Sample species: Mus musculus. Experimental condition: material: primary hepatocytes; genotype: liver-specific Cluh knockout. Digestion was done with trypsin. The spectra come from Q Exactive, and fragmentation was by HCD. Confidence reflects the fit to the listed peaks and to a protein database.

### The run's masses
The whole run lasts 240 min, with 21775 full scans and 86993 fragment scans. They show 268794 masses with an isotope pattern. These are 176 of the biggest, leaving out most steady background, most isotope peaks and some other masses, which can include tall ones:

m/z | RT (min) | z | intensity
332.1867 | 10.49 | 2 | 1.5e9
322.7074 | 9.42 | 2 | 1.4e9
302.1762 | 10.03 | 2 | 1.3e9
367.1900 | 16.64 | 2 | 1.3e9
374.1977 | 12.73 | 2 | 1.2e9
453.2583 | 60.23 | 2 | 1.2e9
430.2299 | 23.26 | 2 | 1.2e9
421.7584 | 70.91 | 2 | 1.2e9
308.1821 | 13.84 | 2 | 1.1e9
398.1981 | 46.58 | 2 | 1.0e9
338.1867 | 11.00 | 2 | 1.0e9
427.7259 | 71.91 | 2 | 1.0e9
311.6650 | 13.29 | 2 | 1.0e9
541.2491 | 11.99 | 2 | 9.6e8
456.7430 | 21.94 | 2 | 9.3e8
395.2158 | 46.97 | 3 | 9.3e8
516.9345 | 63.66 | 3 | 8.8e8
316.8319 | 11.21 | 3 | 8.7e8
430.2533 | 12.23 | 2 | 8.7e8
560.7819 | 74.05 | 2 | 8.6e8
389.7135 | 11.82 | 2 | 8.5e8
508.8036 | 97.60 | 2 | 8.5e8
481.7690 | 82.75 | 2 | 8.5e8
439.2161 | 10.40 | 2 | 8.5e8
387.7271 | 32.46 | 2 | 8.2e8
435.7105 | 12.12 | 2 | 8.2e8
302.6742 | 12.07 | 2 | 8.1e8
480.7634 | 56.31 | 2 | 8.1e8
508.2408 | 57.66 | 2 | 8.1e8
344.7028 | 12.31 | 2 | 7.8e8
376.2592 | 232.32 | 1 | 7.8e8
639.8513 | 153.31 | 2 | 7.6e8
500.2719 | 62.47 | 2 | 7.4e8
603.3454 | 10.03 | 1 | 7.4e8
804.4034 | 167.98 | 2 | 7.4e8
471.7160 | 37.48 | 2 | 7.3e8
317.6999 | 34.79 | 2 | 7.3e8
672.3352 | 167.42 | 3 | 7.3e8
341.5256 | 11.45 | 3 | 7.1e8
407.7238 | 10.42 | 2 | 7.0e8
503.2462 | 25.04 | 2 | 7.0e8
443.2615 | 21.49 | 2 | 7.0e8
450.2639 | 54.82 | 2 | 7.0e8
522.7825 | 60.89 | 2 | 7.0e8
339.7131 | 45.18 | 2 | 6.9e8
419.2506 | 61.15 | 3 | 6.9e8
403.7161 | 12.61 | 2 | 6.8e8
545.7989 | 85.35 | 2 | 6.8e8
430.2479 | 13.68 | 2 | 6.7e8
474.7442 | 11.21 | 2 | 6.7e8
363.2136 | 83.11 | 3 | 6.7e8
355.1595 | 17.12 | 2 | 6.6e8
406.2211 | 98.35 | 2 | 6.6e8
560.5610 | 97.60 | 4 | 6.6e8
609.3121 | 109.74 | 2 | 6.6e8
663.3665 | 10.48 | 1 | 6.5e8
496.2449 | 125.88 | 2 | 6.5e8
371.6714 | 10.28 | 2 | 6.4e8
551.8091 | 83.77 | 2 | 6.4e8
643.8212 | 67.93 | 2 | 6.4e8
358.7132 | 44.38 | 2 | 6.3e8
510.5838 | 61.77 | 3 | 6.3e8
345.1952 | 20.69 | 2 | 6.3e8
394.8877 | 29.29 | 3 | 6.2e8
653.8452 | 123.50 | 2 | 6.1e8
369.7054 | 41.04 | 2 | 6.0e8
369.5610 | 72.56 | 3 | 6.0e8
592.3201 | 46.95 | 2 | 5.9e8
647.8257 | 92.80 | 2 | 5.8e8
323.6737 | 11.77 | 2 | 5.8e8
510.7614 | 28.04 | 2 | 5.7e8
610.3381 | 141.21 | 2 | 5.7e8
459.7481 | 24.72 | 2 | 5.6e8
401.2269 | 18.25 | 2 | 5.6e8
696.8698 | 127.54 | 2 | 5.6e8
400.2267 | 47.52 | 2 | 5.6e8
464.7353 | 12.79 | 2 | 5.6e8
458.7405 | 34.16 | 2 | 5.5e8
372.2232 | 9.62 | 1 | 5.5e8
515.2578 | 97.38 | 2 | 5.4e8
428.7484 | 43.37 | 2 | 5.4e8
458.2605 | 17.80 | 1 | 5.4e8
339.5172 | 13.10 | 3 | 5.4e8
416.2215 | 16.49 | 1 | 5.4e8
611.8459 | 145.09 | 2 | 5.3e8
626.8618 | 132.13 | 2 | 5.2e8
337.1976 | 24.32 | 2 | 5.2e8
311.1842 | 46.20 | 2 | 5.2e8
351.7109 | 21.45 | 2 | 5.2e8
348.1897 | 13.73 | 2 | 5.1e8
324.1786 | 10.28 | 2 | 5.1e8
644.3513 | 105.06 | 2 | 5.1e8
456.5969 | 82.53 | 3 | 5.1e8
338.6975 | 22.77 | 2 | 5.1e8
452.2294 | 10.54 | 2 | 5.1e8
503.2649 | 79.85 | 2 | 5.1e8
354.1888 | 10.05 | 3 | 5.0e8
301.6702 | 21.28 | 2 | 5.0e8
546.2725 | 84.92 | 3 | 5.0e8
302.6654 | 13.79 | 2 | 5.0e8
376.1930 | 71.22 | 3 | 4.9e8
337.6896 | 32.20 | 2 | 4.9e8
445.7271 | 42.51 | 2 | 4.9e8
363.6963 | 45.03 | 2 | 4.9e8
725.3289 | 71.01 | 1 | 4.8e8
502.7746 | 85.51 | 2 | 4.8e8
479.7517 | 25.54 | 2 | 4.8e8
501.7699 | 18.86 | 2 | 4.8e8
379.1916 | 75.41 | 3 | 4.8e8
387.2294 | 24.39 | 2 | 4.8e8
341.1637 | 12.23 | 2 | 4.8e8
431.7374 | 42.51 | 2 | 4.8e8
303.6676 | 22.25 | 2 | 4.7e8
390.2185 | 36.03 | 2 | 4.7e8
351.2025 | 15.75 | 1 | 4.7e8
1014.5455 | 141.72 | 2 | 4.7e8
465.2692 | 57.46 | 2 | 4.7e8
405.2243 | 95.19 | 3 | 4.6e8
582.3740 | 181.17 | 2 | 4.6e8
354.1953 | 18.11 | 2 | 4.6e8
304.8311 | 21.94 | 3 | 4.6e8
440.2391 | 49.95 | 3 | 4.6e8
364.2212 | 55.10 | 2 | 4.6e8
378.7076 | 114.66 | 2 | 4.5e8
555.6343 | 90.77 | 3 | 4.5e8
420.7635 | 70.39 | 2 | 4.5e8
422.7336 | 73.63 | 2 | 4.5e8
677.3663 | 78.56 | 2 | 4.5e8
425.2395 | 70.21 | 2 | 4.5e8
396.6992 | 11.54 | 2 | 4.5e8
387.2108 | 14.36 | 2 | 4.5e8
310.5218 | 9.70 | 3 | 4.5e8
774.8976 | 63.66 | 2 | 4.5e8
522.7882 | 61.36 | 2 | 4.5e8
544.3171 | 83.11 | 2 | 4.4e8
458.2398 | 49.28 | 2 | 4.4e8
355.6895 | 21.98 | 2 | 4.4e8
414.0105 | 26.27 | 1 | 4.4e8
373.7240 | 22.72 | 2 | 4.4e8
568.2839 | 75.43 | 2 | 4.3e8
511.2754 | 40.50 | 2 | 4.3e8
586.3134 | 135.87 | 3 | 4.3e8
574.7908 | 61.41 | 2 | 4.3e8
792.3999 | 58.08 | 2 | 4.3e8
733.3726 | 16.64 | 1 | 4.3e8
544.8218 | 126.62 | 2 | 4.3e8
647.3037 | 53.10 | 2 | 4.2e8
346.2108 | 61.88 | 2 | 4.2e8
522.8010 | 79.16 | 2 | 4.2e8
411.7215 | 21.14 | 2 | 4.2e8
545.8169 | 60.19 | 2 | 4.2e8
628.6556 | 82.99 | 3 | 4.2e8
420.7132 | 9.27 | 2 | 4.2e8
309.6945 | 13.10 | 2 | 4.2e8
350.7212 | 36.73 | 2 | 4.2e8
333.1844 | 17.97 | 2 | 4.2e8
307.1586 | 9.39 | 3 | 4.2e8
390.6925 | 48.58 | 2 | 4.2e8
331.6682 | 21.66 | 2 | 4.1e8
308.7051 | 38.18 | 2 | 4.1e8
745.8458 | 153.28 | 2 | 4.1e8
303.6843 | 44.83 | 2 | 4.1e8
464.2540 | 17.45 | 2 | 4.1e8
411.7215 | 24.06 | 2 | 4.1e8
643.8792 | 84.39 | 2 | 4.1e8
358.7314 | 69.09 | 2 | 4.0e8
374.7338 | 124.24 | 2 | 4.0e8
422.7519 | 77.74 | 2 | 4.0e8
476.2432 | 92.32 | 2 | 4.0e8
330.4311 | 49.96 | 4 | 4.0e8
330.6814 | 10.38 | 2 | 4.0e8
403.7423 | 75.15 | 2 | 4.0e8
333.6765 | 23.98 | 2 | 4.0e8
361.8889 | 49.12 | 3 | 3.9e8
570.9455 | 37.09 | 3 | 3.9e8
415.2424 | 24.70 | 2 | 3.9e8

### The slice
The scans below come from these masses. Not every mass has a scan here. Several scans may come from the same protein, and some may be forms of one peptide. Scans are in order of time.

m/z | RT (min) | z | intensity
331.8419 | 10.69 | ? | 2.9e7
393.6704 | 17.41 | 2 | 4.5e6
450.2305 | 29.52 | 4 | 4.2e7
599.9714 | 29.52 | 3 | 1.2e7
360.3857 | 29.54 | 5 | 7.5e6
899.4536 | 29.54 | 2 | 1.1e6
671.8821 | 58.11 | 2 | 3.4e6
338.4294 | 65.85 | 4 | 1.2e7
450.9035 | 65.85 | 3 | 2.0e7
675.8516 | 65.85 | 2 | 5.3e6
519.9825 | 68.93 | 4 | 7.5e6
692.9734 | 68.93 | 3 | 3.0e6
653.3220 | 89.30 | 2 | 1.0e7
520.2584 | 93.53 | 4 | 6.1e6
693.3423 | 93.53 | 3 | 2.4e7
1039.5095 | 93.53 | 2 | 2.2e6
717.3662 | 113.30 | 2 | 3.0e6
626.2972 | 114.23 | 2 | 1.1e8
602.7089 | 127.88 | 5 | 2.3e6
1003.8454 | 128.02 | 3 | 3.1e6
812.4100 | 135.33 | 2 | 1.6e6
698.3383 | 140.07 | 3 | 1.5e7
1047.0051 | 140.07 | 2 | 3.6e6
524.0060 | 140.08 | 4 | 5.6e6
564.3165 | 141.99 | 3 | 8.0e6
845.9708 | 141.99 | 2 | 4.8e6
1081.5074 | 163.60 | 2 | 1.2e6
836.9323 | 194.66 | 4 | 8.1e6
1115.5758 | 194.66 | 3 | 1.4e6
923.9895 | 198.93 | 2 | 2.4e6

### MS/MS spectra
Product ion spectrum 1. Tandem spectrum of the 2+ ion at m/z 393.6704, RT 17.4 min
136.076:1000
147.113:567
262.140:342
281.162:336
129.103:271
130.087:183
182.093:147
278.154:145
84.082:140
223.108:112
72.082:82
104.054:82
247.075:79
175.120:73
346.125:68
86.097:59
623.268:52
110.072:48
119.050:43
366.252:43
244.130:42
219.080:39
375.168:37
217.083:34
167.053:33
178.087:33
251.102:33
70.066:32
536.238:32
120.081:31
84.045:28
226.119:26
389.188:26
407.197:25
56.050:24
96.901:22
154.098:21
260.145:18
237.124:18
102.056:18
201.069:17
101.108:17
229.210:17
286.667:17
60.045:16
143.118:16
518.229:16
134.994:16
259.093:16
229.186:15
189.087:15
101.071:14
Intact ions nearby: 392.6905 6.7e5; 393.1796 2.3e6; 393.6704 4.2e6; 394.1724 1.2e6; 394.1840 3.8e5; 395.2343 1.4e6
Peptide call: unknown

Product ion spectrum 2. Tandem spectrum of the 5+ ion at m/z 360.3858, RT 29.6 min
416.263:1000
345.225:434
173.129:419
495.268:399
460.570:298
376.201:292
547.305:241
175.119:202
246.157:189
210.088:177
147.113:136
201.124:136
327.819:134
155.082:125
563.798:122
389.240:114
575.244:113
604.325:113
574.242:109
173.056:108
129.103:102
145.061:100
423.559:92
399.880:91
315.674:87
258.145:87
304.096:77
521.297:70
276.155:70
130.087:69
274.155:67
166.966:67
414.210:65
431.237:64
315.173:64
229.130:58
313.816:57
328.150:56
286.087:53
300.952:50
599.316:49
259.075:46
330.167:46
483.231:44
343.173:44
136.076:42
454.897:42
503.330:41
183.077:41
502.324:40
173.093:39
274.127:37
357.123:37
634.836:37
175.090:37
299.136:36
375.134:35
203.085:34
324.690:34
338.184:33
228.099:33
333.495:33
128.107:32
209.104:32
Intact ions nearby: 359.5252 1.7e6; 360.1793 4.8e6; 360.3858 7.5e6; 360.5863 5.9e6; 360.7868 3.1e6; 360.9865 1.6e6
Peptide call: TVEAEAAHGTVTRHYR (0.99)
Matched peaks: immonium Y at 136.076, a_2 at 173.129, y_1 at 175.119, b_2 at 201.124, internal GTV at 258.145, b_3 at 330.167, y_2 at 338.184, y_9(3+) at 376.201, y_10(3+) at 399.880, y_11(3+) at 423.559, y_8(2+) at 495.268, y_9(2+) at 563.798, y_10(2+) at 599.316, y_11(2+) at 634.836
Probable co-eluting peptide: ARDAC(cam)IIEK (3+), giving y_1 at 147.113, y_2 at 276.155, b_3 at 343.173, y_3 at 389.240, b_4 at 414.210, y_4 at 502.324, b_5 at 574.242

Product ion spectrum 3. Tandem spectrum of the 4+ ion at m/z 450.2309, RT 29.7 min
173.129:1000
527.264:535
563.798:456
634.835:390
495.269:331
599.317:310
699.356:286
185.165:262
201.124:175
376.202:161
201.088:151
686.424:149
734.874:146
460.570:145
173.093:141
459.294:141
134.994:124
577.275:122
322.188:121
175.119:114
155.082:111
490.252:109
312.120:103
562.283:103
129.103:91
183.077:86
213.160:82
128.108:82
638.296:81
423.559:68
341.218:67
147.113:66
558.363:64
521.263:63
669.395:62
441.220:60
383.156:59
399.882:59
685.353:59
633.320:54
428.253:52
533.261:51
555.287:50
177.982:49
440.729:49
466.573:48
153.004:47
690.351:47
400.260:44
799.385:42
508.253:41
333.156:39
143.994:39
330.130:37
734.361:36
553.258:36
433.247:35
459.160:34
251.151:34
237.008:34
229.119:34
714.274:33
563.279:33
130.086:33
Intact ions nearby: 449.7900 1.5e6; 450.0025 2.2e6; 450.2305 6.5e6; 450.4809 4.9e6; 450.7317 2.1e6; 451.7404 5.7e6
Same neutral mass as scan 2, in a different charge state and at about the same time. The peaks in common include scan 2's y_1, y_8(2+), y_9(2+), y_9(3+), y_10(2+), y_10(3+), y_11(2+) and y_11(3+).
Peptide call: TVEAEAAHGTVTRHYR (0.99)
Matched peaks: internal EA-CO at 173.093, a_2 at 173.129, y_1 at 175.119, internal EA-H2O at 183.077, internal EA at 201.088, b_2 at 201.124, internal VE at 229.119, internal EAE-H2O at 312.120, internal EAE at 330.130, y_9(3+) at 376.202, y_10(3+) at 399.882, y_11(3+) at 423.559, y_12(3+) at 466.573, y_13(3+) at 490.252, y_8(2+) at 495.269, y_9-NH3(2+) at 555.287, y_9(2+) at 563.798, y_10(2+) at 599.317, y_11(2+) at 634.835, y_12-H2O(2+) at 690.351, y_12(2+) at 699.356, y_13(2+) at 734.874

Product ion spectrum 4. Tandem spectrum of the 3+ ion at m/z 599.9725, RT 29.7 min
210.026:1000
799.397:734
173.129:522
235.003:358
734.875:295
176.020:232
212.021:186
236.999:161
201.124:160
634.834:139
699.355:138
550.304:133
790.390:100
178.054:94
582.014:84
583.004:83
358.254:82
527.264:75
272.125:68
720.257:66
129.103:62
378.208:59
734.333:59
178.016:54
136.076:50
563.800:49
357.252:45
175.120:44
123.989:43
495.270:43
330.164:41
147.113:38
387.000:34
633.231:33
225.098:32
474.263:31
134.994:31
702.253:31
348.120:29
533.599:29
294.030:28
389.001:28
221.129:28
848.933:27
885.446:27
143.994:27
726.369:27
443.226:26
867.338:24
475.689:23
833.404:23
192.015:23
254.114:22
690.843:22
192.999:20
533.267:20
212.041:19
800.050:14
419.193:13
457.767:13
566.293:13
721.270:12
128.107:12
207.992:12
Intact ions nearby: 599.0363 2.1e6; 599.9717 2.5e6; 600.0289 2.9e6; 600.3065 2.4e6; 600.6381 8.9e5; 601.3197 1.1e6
The same neutral mass as scan 3, in a different charge state and at about the same time. Recurring here: scan 3's b_2, y_1, y_8(2+), y_9(2+), y_11(2+), y_12(2+) and y_13(2+).
Peptide call: TVEAEAAHGTVTRHYR (0.99)
Matched peaks: immonium Y at 136.076, a_2 at 173.129, y_1 at 175.120, b_2 at 201.124, internal AEA-H2O at 254.114, internal AEA at 272.125, b_3 at 330.164, y_8(2+) at 495.270, y_14(3+) at 533.267, y_14(3+) iso1 at 533.599, y_9(2+) at 563.800, y_15(3+) at 566.293, y_11(2+) at 634.834, y_12-NH3(2+) at 690.843, y_12(2+) at 699.355, y_13-NH3(2+) at 726.369, y_13(2+) at 734.875, y_14-H2O(2+) at 790.390, y_14(2+) at 799.397, y_15(2+) at 848.933

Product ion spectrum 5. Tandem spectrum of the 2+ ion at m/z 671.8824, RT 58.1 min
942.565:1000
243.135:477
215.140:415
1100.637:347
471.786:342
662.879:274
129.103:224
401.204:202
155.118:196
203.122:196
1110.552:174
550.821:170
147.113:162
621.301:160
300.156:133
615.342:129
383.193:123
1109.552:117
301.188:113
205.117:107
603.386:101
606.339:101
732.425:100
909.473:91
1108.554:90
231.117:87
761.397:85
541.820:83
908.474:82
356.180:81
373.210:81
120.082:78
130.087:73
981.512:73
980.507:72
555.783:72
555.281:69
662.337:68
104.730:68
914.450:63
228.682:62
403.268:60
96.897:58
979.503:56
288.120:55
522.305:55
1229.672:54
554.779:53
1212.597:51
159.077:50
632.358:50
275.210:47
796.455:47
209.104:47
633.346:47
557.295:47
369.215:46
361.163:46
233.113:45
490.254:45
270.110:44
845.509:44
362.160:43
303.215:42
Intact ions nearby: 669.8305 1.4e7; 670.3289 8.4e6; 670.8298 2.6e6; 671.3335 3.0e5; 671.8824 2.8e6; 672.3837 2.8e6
Peptide call: IEGTPLETVQKK (0.99)
Matched peaks: y_1-H2O at 129.103, y_1-NH3 at 130.087, y_1 at 147.113, internal GT at 159.077, a_2 at 215.140, b_2 at 243.135, internal EGT-H2O at 270.110, y_2 at 275.210, internal EGT at 288.120, b_3 at 300.156, internal GTPL at 369.215, a_4 at 373.210, b_4-H2O at 383.193, b_4 at 401.204, y_3 at 403.268, y_8(2+) at 471.786, y_9(2+) at 522.305, y_10-H2O(2+) at 541.820, y_10(2+) at 550.821, y_5 at 603.386, y_11-H2O(2+) at 606.339, y_11(2+) at 615.342, parent-H2O(2+) at 662.879, y_6 at 732.425, y_7 at 845.509, y_8 at 942.565, y_10 at 1100.637, y_11 at 1229.672

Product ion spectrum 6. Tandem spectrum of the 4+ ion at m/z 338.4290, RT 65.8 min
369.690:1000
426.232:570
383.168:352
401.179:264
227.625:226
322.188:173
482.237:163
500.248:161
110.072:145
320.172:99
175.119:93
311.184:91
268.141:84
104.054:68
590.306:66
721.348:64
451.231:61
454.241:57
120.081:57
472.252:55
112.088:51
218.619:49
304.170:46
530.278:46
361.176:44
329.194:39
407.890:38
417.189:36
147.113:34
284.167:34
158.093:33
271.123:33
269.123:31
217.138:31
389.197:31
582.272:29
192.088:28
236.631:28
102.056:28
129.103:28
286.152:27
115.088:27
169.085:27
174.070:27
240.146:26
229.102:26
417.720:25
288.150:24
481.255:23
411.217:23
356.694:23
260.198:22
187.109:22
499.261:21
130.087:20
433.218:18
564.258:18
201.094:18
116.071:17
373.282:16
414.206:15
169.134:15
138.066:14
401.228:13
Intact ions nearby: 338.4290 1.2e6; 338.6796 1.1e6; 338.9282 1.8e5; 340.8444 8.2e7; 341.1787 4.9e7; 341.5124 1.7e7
Peptide call: ERDVIMREFR (0.99)
Matched peaks: a_1 at 102.056, immonium M at 104.054, immonium R-NH3 at 112.088, immonium F at 120.081, y_1-NH3 at 158.093, y_1 at 175.119, b_3-H2O(2+) at 192.088, b_3(2+) at 201.094, b_2-H2O at 268.141, b_2-NH3 at 269.123, b_2 at 286.152, internal MR at 288.150, y_4(2+) at 304.170, y_2 at 322.188, y_5-NH3(2+) at 361.176, y_5(2+) at 369.690, b_3-H2O at 383.168, b_3 at 401.179, y_9(3+) at 407.890, y_6-NH3(2+) at 417.720, y_6(2+) at 426.232, y_3-H2O at 433.218, y_3 at 451.231, a_4 at 472.252, b_4-H2O at 482.237, b_4 at 500.248, internal IMRE at 530.278, internal MREF at 564.258, y_4-NH3 at 590.306, y_5-NH3 at 721.348

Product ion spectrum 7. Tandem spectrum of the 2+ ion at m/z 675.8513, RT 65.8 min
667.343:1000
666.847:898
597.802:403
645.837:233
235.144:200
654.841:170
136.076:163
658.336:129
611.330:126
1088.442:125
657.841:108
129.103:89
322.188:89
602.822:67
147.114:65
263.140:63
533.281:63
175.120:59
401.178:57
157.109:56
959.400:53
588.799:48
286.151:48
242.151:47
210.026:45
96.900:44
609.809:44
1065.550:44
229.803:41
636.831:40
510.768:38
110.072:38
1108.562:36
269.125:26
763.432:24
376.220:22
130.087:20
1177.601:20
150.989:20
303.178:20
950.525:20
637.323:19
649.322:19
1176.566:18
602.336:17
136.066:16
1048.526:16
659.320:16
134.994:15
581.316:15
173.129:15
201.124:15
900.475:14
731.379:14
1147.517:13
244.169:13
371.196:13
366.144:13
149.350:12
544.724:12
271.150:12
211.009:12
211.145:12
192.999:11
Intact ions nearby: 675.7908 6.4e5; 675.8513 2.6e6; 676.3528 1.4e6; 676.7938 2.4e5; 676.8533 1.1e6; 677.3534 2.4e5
The same neutral mass as scan 6, at another charge and at about the same time. The peaks in common include that scan's b_2, b_3, y_1 and y_2.
Peptide call: ERDVIMREFR (0.99)
Matched peaks: y_1-H2O at 157.109, y_1 at 175.120, b_2-NH3 at 269.125, b_2 at 286.151, y_2 at 322.188, b_3 at 401.178, y_8(2+) at 533.281, b_9(2+) at 588.799, y_9-NH3(2+) at 602.822, y_9(2+) at 611.330, parent-H2O(2+) at 666.847, parent-NH3(2+) at 667.343, b_7 at 900.475, y_7 at 950.525, y_8-NH3 at 1048.526, y_8 at 1065.550

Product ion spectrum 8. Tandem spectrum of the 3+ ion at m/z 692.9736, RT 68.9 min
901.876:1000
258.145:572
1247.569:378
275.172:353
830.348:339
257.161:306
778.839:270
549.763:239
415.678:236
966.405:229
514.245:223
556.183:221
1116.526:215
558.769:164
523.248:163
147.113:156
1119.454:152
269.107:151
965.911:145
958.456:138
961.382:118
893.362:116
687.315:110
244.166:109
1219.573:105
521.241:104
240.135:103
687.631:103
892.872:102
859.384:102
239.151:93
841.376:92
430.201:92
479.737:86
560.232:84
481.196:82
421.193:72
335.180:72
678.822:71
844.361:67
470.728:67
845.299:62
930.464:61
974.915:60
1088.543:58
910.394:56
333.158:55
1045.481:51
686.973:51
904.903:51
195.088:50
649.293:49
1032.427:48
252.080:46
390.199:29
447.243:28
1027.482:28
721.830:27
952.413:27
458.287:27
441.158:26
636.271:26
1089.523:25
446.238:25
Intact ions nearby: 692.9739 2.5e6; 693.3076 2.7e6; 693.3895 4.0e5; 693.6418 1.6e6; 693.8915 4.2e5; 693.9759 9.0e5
Peptide call: MHARDFTVSAMHGDMDQK (0.99)
Matched peaks: y_1 at 147.113, internal HG at 195.088, y_2-H2O at 257.161, y_2-NH3 at 258.145, b_2 at 269.107, y_2 at 275.172, y_3 at 390.199, y_7(2+) at 415.678, b_7-H2O(2+) at 421.193, b_7(2+) at 430.201, internal MHGD at 441.158, b_8-H2O(2+) at 470.728, b_8(2+) at 479.737, y_8(2+) at 481.196, b_9-H2O(2+) at 514.245, y_4 at 521.241, b_9(2+) at 523.248, b_10-H2O(2+) at 549.763, b_10(2+) at 558.769, y_10(2+) at 560.232, y_5 at 636.271, y_17(3+) at 649.293, parent-H2O(3+) at 686.973, b_14(2+) at 778.839, y_7 at 830.348, b_7-H2O at 841.376, b_15(2+) at 844.361, b_7 at 859.384, b_16-H2O(2+) at 892.872, b_16-NH3(2+) at 893.362, b_16(2+) at 901.876, y_16(2+) at 904.903, a_8 at 930.464, b_8 at 958.456, y_8 at 961.382, b_17(2+) at 965.911, b_17(2+) iso1 at 966.405, b_9-H2O at 1027.482, y_9 at 1032.427, b_9 at 1045.481, b_10 at 1116.526, y_10 at 1119.454, a_11 at 1219.573, b_11 at 1247.569

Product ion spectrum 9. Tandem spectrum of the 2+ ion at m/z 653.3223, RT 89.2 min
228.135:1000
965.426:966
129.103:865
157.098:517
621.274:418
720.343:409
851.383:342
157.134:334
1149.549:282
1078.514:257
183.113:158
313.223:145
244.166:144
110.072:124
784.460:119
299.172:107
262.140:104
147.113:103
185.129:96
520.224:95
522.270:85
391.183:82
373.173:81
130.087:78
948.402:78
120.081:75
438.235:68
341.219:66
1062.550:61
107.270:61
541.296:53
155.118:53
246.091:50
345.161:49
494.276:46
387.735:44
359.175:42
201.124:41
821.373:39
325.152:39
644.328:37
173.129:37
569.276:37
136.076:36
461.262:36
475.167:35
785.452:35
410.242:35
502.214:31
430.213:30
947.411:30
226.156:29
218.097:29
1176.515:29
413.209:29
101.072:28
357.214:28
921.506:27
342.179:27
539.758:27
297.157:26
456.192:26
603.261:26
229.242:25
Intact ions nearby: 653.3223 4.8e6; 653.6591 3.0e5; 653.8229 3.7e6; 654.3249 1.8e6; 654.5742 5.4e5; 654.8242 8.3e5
Peptide call: GVAINMVTEEDK (0.99)
Matched peaks: a_2 at 129.103, y_1-NH3 at 130.087, y_1 at 147.113, b_2 at 157.098, internal AI-CO at 157.134, internal VT-CO at 173.129, internal VT-H2O at 183.113, internal AI at 185.129, internal VT at 201.124, internal NM-CO at 218.097, b_3 at 228.135, internal NM at 246.091, y_2 at 262.140, internal AIN at 299.172, a_4 at 313.223, b_4 at 341.219, internal NMV at 345.161, internal INM at 359.175, y_3-H2O at 373.173, y_3 at 391.183, internal AINM at 430.213, b_5-NH3 at 438.235, internal TEED at 475.167, y_4-H2O at 502.214, y_4 at 520.224, y_9(2+) at 539.758, b_6-NH3 at 569.276, y_5-H2O at 603.261, y_5 at 621.274, y_6 at 720.343, y_7 at 851.383, y_8-H2O at 947.411, y_8-NH3 at 948.402, y_8 at 965.426, y_9 at 1078.514, y_10 at 1149.549

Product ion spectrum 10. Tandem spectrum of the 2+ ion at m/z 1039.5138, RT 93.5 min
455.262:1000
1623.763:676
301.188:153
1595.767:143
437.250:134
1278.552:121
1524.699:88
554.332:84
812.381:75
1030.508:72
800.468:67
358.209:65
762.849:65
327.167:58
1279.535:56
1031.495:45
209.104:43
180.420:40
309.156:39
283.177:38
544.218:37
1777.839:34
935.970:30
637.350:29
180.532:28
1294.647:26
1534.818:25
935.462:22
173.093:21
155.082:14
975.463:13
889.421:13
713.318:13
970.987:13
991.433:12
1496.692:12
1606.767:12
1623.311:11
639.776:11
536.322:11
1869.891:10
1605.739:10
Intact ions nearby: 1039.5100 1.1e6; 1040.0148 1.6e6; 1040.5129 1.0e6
Peptide call: HAYGDQYRATDFVVPGPGK (0.99)
Matched peaks: internal PG at 155.082, internal AT at 173.093, b_2 at 209.104, y_3-H2O at 283.177, y_3 at 301.188, internal PGPG at 309.156, y_4 at 358.209, y_5 at 455.262, b_5 at 544.218, y_6 at 554.332, b_11(2+) at 639.776, b_12(2+) at 713.318, b_13(2+) at 762.849, y_8 at 800.468, b_14(2+) at 812.381, b_16(2+) at 889.421, y_17(2+) at 935.462, y_17(2+) iso1 at 935.970, y_18(2+) at 970.987, b_8 at 991.433, parent-H2O(2+) at 1030.508, b_11 at 1278.552, a_13 at 1496.692, b_13 at 1524.699, y_14 at 1534.818, a_14 at 1595.767, b_14-H2O at 1605.739, b_14 at 1623.763, b_16 at 1777.839

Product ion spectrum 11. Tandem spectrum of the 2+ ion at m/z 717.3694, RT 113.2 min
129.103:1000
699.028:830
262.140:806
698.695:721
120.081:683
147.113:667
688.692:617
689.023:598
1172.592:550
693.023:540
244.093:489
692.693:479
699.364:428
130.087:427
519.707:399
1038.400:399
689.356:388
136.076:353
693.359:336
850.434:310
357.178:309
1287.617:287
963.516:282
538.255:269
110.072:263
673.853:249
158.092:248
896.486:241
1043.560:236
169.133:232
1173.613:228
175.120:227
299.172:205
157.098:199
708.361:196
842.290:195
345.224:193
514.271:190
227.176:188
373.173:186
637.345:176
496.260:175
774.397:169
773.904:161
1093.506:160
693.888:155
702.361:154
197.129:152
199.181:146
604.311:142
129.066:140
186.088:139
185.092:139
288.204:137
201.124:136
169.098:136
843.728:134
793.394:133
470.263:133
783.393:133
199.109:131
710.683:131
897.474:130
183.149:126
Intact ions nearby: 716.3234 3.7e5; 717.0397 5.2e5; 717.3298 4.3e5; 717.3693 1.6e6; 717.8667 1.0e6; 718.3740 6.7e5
Peptide call: KGVAINMVTEEDK (0.40)
Matched peaks: y_1-H2O at 129.103, y_1-NH3 at 130.087, y_1 at 147.113, b_2-NH3 at 169.098, y_2 at 262.140, internal AIN at 299.172, y_3-H2O at 373.173, parent-H2O(2+) at 708.361, b_9-NH3 at 897.474, b_10 at 1043.560, b_11 at 1172.592, b_12 at 1287.617

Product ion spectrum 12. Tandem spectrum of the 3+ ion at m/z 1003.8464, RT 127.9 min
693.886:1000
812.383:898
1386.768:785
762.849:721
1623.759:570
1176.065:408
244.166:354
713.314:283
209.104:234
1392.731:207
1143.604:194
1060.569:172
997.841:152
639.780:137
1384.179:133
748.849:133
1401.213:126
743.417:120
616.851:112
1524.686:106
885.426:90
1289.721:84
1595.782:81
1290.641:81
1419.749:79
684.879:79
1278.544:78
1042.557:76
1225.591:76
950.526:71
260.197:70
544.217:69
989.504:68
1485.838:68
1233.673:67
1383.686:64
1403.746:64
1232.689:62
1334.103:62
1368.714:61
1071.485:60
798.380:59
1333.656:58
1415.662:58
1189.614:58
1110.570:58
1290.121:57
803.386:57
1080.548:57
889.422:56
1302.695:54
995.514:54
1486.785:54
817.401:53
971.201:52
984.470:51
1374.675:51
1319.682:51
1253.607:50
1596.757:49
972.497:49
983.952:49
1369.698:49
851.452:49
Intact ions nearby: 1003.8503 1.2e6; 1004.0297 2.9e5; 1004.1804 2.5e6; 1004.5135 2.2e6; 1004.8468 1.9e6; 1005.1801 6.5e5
Compared with scan 10, this peptide measures about 931.50 Da heavier. Shared peaks include that scan's b_11, b_11(2+), b_12(2+), b_13, b_13(2+), b_14, b_14(2+) and b_16(2+). Moved by the same mass, divided by the ion's charge: scan 10's y_3 to 1232.689 (y_11 here), y_4 to 1289.721 (y_12 here), y_5 to 1386.768 (y_13 here), y_6 to 1485.838 (y_14 here), y_17(2+) to 1401.213 (y_25(2+) here).
Peptide call: HAYGDQYRATDFVVPGPGKVEITYTPK (0.90)
Matched peaks: b_2 at 209.104, y_2 at 244.166, b_5 at 544.217, y_11(2+) at 616.851, b_11(2+) at 639.780, y_13-H2O(2+) at 684.879, y_13(2+) at 693.886, b_12(2+) at 713.314, y_14(2+) at 743.417, b_13(2+) at 762.849, b_14(2+) at 812.383, y_7 at 851.452, b_16(2+) at 889.422, y_8 at 950.526, parent-H2O(3+) at 997.841, y_11 at 1232.689, b_11 at 1278.544, y_12 at 1289.721, y_24(2+) at 1319.682, b_25-H2O(2+) at 1374.675, b_25(2+) at 1383.686, b_25(2+) iso1 at 1384.179, y_13 at 1386.768, y_25(2+) at 1401.213, y_14 at 1485.838, b_13 at 1524.686, b_14 at 1623.759

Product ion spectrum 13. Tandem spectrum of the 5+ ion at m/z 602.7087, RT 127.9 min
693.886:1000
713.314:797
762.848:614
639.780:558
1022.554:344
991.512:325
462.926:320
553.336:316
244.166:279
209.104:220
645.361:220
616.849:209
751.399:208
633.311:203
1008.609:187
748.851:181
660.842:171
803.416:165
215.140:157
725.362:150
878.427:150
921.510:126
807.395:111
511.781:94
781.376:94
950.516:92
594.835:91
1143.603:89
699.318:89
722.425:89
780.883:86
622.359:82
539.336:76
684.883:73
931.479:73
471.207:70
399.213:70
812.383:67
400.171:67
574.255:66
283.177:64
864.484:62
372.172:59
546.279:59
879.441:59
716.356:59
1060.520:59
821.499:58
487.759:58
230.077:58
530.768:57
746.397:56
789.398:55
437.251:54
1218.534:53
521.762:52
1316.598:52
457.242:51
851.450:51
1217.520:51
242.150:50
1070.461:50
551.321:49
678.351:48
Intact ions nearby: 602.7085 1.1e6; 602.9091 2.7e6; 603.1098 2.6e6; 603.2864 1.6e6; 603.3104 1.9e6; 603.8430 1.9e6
Same neutral mass as scan 12, in a different charge state and at about the same time. Shared peaks include scan 12's b_12(2+), b_13(2+), b_14(2+), y_2, y_7, y_8, y_11(2+) and y_13(2+).
Peptide call: HAYGDQYRATDFVVPGPGKVEITYTPK (0.90)
Matched peaks: b_2 at 209.104, internal IT at 215.140, y_2 at 244.166, internal PGK at 283.177, internal PGPGK at 437.251, y_13(3+) at 462.926, y_11(2+) at 616.849, b_11(2+) at 639.780, y_12(2+) at 645.361, y_13-H2O(2+) at 684.883, y_13(2+) at 693.886, b_12(2+) at 713.314, b_13(2+) at 762.848, b_14(2+) at 812.383, y_7 at 851.450, y_8 at 950.516

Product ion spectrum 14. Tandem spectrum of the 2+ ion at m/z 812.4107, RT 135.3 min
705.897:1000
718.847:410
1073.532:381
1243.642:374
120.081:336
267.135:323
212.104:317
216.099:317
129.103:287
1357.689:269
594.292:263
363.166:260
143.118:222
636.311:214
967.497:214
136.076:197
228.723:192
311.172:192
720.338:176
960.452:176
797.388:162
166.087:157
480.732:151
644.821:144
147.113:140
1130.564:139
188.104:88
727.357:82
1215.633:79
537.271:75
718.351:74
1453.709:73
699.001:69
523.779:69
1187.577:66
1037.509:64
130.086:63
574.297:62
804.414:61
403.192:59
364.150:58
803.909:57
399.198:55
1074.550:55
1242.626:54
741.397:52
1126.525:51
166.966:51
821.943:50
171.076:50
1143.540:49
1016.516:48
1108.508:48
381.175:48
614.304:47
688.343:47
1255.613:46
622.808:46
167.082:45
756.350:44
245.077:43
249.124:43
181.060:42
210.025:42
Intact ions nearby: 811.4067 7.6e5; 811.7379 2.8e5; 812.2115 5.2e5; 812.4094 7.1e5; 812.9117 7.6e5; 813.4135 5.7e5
Peptide call: GLPNVQRSDYLNTF (0.99)
Matched peaks: immonium F at 120.081, immonium Y at 136.076, a_2 at 143.118, y_1 at 166.087, y_2-H2O at 249.124, y_2 at 267.135, internal PNV at 311.172, y_3-H2O at 363.166, y_3-NH3 at 364.150, y_3 at 381.175, y_12-H2O(2+) at 718.351, y_12-NH3(2+) at 718.847, y_12(2+) at 727.357, b_9 at 967.497, y_9-NH3 at 1126.525, b_10 at 1130.564, y_9 at 1143.540, y_10 at 1242.626, b_11 at 1243.642, b_12 at 1357.689, y_12 at 1453.709

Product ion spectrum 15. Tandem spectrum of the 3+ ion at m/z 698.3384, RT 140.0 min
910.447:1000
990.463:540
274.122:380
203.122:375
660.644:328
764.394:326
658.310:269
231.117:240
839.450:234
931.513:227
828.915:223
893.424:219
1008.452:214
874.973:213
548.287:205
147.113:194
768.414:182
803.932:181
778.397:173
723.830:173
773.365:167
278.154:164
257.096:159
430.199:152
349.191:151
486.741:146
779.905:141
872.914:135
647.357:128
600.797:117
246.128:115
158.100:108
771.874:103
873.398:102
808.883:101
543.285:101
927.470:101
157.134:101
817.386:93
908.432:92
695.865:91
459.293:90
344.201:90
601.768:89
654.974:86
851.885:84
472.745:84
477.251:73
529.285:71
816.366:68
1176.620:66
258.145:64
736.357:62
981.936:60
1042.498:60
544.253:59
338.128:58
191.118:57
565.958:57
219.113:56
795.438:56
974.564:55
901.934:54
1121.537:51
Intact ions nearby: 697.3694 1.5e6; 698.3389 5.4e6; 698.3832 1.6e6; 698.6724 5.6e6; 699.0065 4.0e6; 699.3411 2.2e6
Peptide call: IC(cam)YEHRLIDDMVAQAMK (0.99)
Matched peaks: y_1 at 147.113, internal MV-CO at 203.122, internal MV at 231.117, a_2 at 246.128, b_2 at 274.122, y_2 at 278.154, y_3 at 349.191, b_6(2+) at 430.199, y_4 at 477.251, b_7(2+) at 486.741, b_8(2+) at 543.285, y_5 at 548.287, b_9(2+) at 600.797, y_6 at 647.357, b_10(2+) at 658.310, y_16(3+) at 660.644, y_12(2+) at 695.865, b_11(2+) at 723.830, y_13(2+) at 764.394, b_12(2+) at 773.365, y_7 at 778.397, b_13(2+) at 808.883, y_14(2+) at 828.915, b_14(2+) at 872.914, y_8 at 893.424, y_15-NH3(2+) at 901.934, b_15(2+) at 908.432, y_15(2+) at 910.447, y_16(2+) at 990.463, y_9 at 1008.452, y_10 at 1121.537

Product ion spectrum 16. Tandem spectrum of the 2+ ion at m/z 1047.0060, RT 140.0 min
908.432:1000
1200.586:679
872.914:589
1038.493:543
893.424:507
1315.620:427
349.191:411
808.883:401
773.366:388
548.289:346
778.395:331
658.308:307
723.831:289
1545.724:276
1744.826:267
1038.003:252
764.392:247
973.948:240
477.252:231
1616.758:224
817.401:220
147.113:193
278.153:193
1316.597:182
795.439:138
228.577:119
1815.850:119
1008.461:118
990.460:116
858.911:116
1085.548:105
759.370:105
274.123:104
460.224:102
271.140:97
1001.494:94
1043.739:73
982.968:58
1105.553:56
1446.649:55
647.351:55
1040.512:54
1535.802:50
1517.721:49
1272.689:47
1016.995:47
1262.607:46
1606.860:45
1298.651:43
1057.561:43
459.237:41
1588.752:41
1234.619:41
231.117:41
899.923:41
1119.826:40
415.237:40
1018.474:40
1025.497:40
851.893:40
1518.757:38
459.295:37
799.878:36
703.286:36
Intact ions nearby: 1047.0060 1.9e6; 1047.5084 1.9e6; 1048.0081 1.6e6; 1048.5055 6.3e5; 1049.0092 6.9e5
The same neutral mass as scan 15, at another charge and at about the same time. The peaks in common include scan 15's y_4, y_5, y_6, y_7, y_8, y_9, y_13(2+) and y_16(2+).
Peptide call: IC(cam)YEHRLIDDMVAQAMK (0.99)
Matched peaks: y_1 at 147.113, internal MV at 231.117, internal AQA at 271.140, b_2 at 274.123, y_2 at 278.153, y_3 at 349.191, y_4-H2O at 459.237, y_4-NH3 at 460.224, y_4 at 477.252, y_5 at 548.289, y_6 at 647.351, b_10(2+) at 658.308, b_5 at 703.286, b_11(2+) at 723.831, y_13(2+) at 764.392, b_12(2+) at 773.366, y_7 at 778.395, b_13-H2O(2+) at 799.878, b_13(2+) at 808.883, b_14(2+) at 872.914, y_8 at 893.424, b_15-NH3(2+) at 899.923, b_15(2+) at 908.432, b_16(2+) at 973.948, y_16(2+) at 990.460, y_9 at 1008.461, parent-H2O(2+) at 1038.003, parent-NH3(2+) at 1038.493, a_8 at 1057.561, b_8 at 1085.548, b_9 at 1200.586, y_11 at 1234.619, b_10 at 1315.620, b_11 at 1446.649, a_12 at 1517.721, b_12 at 1545.724, b_13 at 1616.758, b_14 at 1744.826, b_15 at 1815.850

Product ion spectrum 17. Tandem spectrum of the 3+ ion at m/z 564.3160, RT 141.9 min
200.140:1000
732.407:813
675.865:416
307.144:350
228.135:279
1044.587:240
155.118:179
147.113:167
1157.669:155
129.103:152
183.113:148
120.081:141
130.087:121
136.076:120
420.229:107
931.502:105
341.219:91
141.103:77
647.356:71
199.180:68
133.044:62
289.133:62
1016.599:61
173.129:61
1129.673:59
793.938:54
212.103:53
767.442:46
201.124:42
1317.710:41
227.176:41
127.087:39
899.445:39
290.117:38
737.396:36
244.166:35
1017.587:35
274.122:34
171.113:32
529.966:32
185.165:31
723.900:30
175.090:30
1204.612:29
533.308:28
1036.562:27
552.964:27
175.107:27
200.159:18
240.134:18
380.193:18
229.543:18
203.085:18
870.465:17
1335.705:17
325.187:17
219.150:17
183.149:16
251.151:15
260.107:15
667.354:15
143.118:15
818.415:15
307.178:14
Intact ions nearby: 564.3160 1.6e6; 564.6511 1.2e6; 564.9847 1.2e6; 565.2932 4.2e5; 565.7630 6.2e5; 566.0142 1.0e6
Peptide call: NILGGTVFREAIIC(cam)K (0.99)
Matched peaks: immonium F at 120.081, y_1-H2O at 129.103, y_1-NH3 at 130.087, immonium C(cam) at 133.044, internal LG-CO at 143.118, y_1 at 147.113, internal LG at 171.113, internal TV-CO at 173.129, internal TV-H2O at 183.113, internal IL-CO at 199.180, a_2 at 200.140, internal TV at 201.124, internal IL at 227.176, b_2 at 228.135, internal IC(cam) at 274.122, y_2-H2O at 289.133, y_2-NH3 at 290.117, y_2 at 307.144, b_3 at 341.219, y_3 at 420.229, y_4 at 533.308, y_11(2+) at 647.356, y_12-NH3(2+) at 667.354, y_12(2+) at 675.865, y_13-NH3(2+) at 723.900, y_13(2+) at 732.407, y_8 at 1036.562

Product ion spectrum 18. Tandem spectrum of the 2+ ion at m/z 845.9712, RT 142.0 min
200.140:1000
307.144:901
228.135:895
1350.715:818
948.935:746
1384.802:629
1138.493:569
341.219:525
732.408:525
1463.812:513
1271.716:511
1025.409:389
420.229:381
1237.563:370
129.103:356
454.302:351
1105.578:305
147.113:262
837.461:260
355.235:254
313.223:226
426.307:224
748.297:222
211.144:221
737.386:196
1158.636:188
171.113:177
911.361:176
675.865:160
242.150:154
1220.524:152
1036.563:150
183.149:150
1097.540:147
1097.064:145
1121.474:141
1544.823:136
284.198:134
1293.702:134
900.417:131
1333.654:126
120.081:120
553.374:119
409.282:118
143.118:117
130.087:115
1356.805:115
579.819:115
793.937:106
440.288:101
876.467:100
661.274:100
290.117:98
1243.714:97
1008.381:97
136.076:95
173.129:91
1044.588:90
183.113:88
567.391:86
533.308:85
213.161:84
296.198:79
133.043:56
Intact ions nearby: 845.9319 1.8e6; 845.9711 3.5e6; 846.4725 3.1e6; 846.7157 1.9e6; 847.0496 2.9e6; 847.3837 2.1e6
The same neutral mass as scan 17, at another charge and at about the same time. The peaks in common include that scan's b_3, y_1, y_2, y_3, y_4, y_8, y_12(2+) and y_13(2+).
Peptide call: NILGGTVFREAIIC(cam)K (0.99)
Matched peaks: immonium F at 120.081, y_1-H2O at 129.103, y_1-NH3 at 130.087, immonium C(cam) at 133.043, internal LG-CO at 143.118, y_1 at 147.113, internal LG at 171.113, a_2 at 200.140, b_2 at 228.135, internal ILG at 284.198, y_2-NH3 at 290.117, y_2 at 307.144, a_3 at 313.223, b_3 at 341.219, y_3 at 420.229, y_4 at 533.308, b_11(2+) at 579.819, y_12(2+) at 675.865, y_13(2+) at 732.408, parent-NH3(2+) at 837.461, y_8 at 1036.563, b_11 at 1158.636, a_12 at 1243.714, b_12 at 1271.716, y_11 at 1293.702, y_12 at 1350.715, a_13 at 1356.805, b_13 at 1384.802, y_13 at 1463.812, b_14 at 1544.823

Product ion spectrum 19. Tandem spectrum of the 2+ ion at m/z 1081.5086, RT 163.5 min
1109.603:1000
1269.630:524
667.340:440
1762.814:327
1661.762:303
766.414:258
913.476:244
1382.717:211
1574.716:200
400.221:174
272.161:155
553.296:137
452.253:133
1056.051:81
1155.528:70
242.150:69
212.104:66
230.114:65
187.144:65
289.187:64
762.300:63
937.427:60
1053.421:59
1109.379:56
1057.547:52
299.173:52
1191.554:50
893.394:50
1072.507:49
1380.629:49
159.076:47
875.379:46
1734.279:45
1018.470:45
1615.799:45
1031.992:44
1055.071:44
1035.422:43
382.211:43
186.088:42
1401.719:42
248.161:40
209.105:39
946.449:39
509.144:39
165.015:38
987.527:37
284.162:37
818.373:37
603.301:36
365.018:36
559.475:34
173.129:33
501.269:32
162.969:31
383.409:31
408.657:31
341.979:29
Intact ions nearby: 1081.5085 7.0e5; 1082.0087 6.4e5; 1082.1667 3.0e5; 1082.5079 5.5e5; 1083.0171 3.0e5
Peptide call: unassigned

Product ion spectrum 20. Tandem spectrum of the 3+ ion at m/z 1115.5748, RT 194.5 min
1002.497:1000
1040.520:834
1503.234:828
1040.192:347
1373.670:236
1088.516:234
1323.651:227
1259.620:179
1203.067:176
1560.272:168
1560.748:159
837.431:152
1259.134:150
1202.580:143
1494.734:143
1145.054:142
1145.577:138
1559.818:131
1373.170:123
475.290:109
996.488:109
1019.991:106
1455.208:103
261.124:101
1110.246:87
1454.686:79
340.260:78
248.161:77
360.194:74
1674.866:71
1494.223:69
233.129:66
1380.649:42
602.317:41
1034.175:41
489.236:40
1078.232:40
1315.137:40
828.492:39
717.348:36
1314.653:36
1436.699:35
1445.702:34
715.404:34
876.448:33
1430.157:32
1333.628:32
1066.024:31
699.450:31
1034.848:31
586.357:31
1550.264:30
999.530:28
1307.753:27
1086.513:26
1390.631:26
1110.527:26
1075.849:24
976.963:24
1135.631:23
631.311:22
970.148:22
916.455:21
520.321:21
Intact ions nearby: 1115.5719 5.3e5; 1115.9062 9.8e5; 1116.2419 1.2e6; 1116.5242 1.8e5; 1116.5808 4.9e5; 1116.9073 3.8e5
Peptide call: LILPYVELDLHSYDLGIENRDATNDQVTK (0.99)
Matched peaks: internal PY-CO at 233.129, y_2 at 248.161, internal PY at 261.124, b_3 at 340.260, internal PYV at 360.194, y_4 at 475.290, internal PYVE at 489.236, internal PYVEL at 602.317, y_11(2+) at 631.311, b_6 at 699.450, internal PYVELD at 717.348, b_7 at 828.492, y_15(2+) at 837.431, y_8 at 876.448, y_26(3+) at 1002.497, y_18(2+) at 1019.991, y_27(3+) at 1040.192, y_27(3+) iso1 at 1040.520, y_19(2+) at 1088.516, y_20(2+) at 1145.054, y_21(2+) at 1202.580, y_22(2+) at 1259.134, y_23-H2O(2+) at 1314.653, y_23-NH3(2+) at 1315.137, y_23(2+) at 1323.651, y_24(2+) at 1373.170, y_24(2+) iso1 at 1373.670, y_12 at 1390.631, y_25-H2O(2+) at 1445.702, y_25(2+) at 1454.686, y_26-H2O(2+) at 1494.223, y_26-NH3(2+) at 1494.734, y_26(2+) at 1503.234, y_14 at 1560.748

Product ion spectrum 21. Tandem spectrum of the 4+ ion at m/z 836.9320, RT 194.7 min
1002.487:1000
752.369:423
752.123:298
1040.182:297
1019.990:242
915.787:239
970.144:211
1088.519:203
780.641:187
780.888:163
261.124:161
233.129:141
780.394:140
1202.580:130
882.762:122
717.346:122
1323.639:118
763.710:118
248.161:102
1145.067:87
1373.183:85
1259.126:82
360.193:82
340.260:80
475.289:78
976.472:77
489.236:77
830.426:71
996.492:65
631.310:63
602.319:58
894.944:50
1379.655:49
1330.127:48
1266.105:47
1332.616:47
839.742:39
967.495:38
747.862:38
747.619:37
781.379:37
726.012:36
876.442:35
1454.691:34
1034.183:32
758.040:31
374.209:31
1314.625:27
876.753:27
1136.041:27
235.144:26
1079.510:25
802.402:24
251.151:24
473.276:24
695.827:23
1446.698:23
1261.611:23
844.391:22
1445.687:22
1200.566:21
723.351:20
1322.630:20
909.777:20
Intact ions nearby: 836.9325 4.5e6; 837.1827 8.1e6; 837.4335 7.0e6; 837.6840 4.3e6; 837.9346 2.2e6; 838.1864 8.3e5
The same neutral mass as scan 20, at another charge and at about the same time. Shared peaks include scan 20's y_20(2+), y_21(2+), y_22(2+), y_23(2+), y_24(2+), y_25(2+), y_26(3+) and y_27(3+).
Peptide call: LILPYVELDLHSYDLGIENRDATNDQVTK (0.99)
Matched peaks: internal PY-CO at 233.129, y_2 at 248.161, internal LH at 251.151, internal PY at 261.124, b_3 at 340.260, internal PYV at 360.193, internal LPY at 374.209, internal LPYV at 473.276, y_4 at 475.289, internal PYVE at 489.236, internal PYVEL at 602.319, y_11(2+) at 631.310, y_12(2+) at 695.827, internal PYVELD at 717.346, y_19(3+) at 726.012, y_26(4+) at 752.123, y_13(2+) at 752.369, y_20(3+) at 763.710, y_27(4+) at 780.394, y_27(4+) iso1 at 780.641, y_14(2+) at 780.888, y_22(3+) at 839.742, y_8 at 876.442, y_23(3+) at 882.762, y_16(2+) at 894.944, y_24(3+) at 915.787, y_25(3+) at 970.144, y_17(2+) at 976.472, y_26(3+) at 1002.487, y_18(2+) at 1019.990, y_27(3+) at 1040.182, y_19-H2O(2+) at 1079.510, y_19(2+) at 1088.519, y_20-H2O(2+) at 1136.041, y_20(2+) at 1145.067, y_21(2+) at 1202.580, y_22(2+) at 1259.126, y_11 at 1261.611, y_23-H2O(2+) at 1314.625, y_23(2+) at 1323.639, y_24(2+) at 1373.183, y_25-H2O(2+) at 1445.687, y_25(2+) at 1454.691

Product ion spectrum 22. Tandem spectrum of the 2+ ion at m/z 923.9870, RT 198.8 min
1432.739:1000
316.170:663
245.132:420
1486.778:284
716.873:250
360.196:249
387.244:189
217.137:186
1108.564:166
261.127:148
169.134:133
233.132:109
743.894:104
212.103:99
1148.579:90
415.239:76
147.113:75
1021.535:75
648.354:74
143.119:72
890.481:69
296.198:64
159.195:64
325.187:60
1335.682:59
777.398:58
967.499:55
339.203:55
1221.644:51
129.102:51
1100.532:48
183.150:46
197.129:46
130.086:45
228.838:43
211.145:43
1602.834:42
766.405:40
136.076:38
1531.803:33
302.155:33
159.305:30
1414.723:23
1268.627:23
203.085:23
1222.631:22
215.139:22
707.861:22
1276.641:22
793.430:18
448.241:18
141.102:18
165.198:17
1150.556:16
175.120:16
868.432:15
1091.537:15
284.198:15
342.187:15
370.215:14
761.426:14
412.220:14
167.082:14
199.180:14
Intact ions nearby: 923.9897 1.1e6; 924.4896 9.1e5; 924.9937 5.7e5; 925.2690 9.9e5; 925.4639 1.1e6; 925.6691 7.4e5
Peptide call: LMAVPNLSMLETVDSVK (0.99)
Matched peaks: y_1-H2O at 129.102, y_1-NH3 at 130.086, y_1 at 147.113, internal VP-CO at 169.134, internal VP at 197.129, internal MA at 203.085, internal PN at 212.103, a_2 at 217.137, b_2 at 245.132, internal MAV at 302.155, b_3 at 316.170, internal PNL at 325.187, a_4 at 387.244, internal PNLS at 412.220, b_4 at 415.239, y_4 at 448.241, y_6 at 648.354, y_13-H2O(2+) at 707.861, y_13(2+) at 716.873, y_14(2+) at 766.405, y_7 at 777.398, y_8 at 890.481, y_9 at 1021.535, y_10-NH3 at 1091.537, y_10 at 1108.564, y_11 at 1221.644, y_12 at 1335.682, y_13-H2O at 1414.723, y_13 at 1432.739, y_14 at 1531.803, y_15 at 1602.834
Probable co-eluting peptide: M(ox)IVPLQGAQMLQMLEK (2+), giving b_2 at 261.127, b_3 at 360.196, y_6 at 761.426, y_10 at 1148.579, y_11 at 1276.641, y_13 at 1486.778

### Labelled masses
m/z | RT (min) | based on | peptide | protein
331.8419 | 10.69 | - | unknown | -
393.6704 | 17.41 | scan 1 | unknown | -
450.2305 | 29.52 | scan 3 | TVEAEAAHGTVTRHYR | Idh1
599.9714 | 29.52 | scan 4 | TVEAEAAHGTVTRHYR | Idh1
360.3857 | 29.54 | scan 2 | TVEAEAAHGTVTRHYR | Idh1
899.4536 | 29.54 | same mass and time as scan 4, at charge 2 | TVEAEAAHGTVTRHYR | Idh1
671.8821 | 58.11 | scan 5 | IEGTPLETVQKK | Ndufb3
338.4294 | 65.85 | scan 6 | ERDVIMREFR | Eif4a1 (or a close relative)
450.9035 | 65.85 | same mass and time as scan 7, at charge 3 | ERDVIMREFR | Eif4a1 (or a close relative)
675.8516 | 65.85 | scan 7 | ERDVIMREFR | Eif4a1 (or a close relative)
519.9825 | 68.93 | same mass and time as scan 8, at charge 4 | MHARDFTVSAMHGDMDQK | Eif4a1
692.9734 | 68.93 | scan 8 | MHARDFTVSAMHGDMDQK | Eif4a1
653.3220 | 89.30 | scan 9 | GVAINMVTEEDK | Eif4a1
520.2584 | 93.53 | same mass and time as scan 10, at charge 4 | HAYGDQYRATDFVVPGPGK | Idh1
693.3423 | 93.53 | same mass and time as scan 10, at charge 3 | HAYGDQYRATDFVVPGPGK | Idh1
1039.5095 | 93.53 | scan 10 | HAYGDQYRATDFVVPGPGK | Idh1
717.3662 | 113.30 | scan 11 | KGVAINMVTEEDK (only a guess) | Eif4a1, if the peptide is right
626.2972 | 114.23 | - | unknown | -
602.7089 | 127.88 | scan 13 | HAYGDQYRATDFVVPGPGKVEITYTPK | Idh1
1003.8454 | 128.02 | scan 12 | HAYGDQYRATDFVVPGPGKVEITYTPK | Idh1
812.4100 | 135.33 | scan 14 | GLPNVQRSDYLNTF | Idh1
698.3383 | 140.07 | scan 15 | IC(cam)YEHRLIDDMVAQAMK | Idh1
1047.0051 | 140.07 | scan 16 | IC(cam)YEHRLIDDMVAQAMK | Idh1
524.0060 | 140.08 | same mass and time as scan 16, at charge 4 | IC(cam)YEHRLIDDMVAQAMK | Idh1
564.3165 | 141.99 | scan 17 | NILGGTVFREAIIC(cam)K | Idh1
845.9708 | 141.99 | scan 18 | NILGGTVFREAIIC(cam)K | Idh1
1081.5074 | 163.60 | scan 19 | unknown | -
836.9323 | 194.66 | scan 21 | LILPYVELDLHSYDLGIENRDATNDQVTK | Idh1
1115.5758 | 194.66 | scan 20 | LILPYVELDLHSYDLGIENRDATNDQVTK | Idh1
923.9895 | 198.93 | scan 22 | LMAVPNLSMLETVDSVK | Plpbp

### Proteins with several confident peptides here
- Scans 2, 3, 4, 10, 12, 13, 14, 15, 16, 17, 18, 20 and 21: 7 peptides of Isocitrate dehydrogenase [NADP] cytoplasmic (Idh1, O88844). These scans cover residues 30-58, 101-115, 133-159, 244-260, 302-317 and 382-395 of its 414 residues.
- Scans 6, 7, 8 and 9: 3 peptides of Eukaryotic initiation factor 4A-I (Eif4a1, P60843). These scans cover residues 292-319 and 370-381 of its 406 residues. 1 of the peptides could also come from a close relative. Scan 11 may belong here too.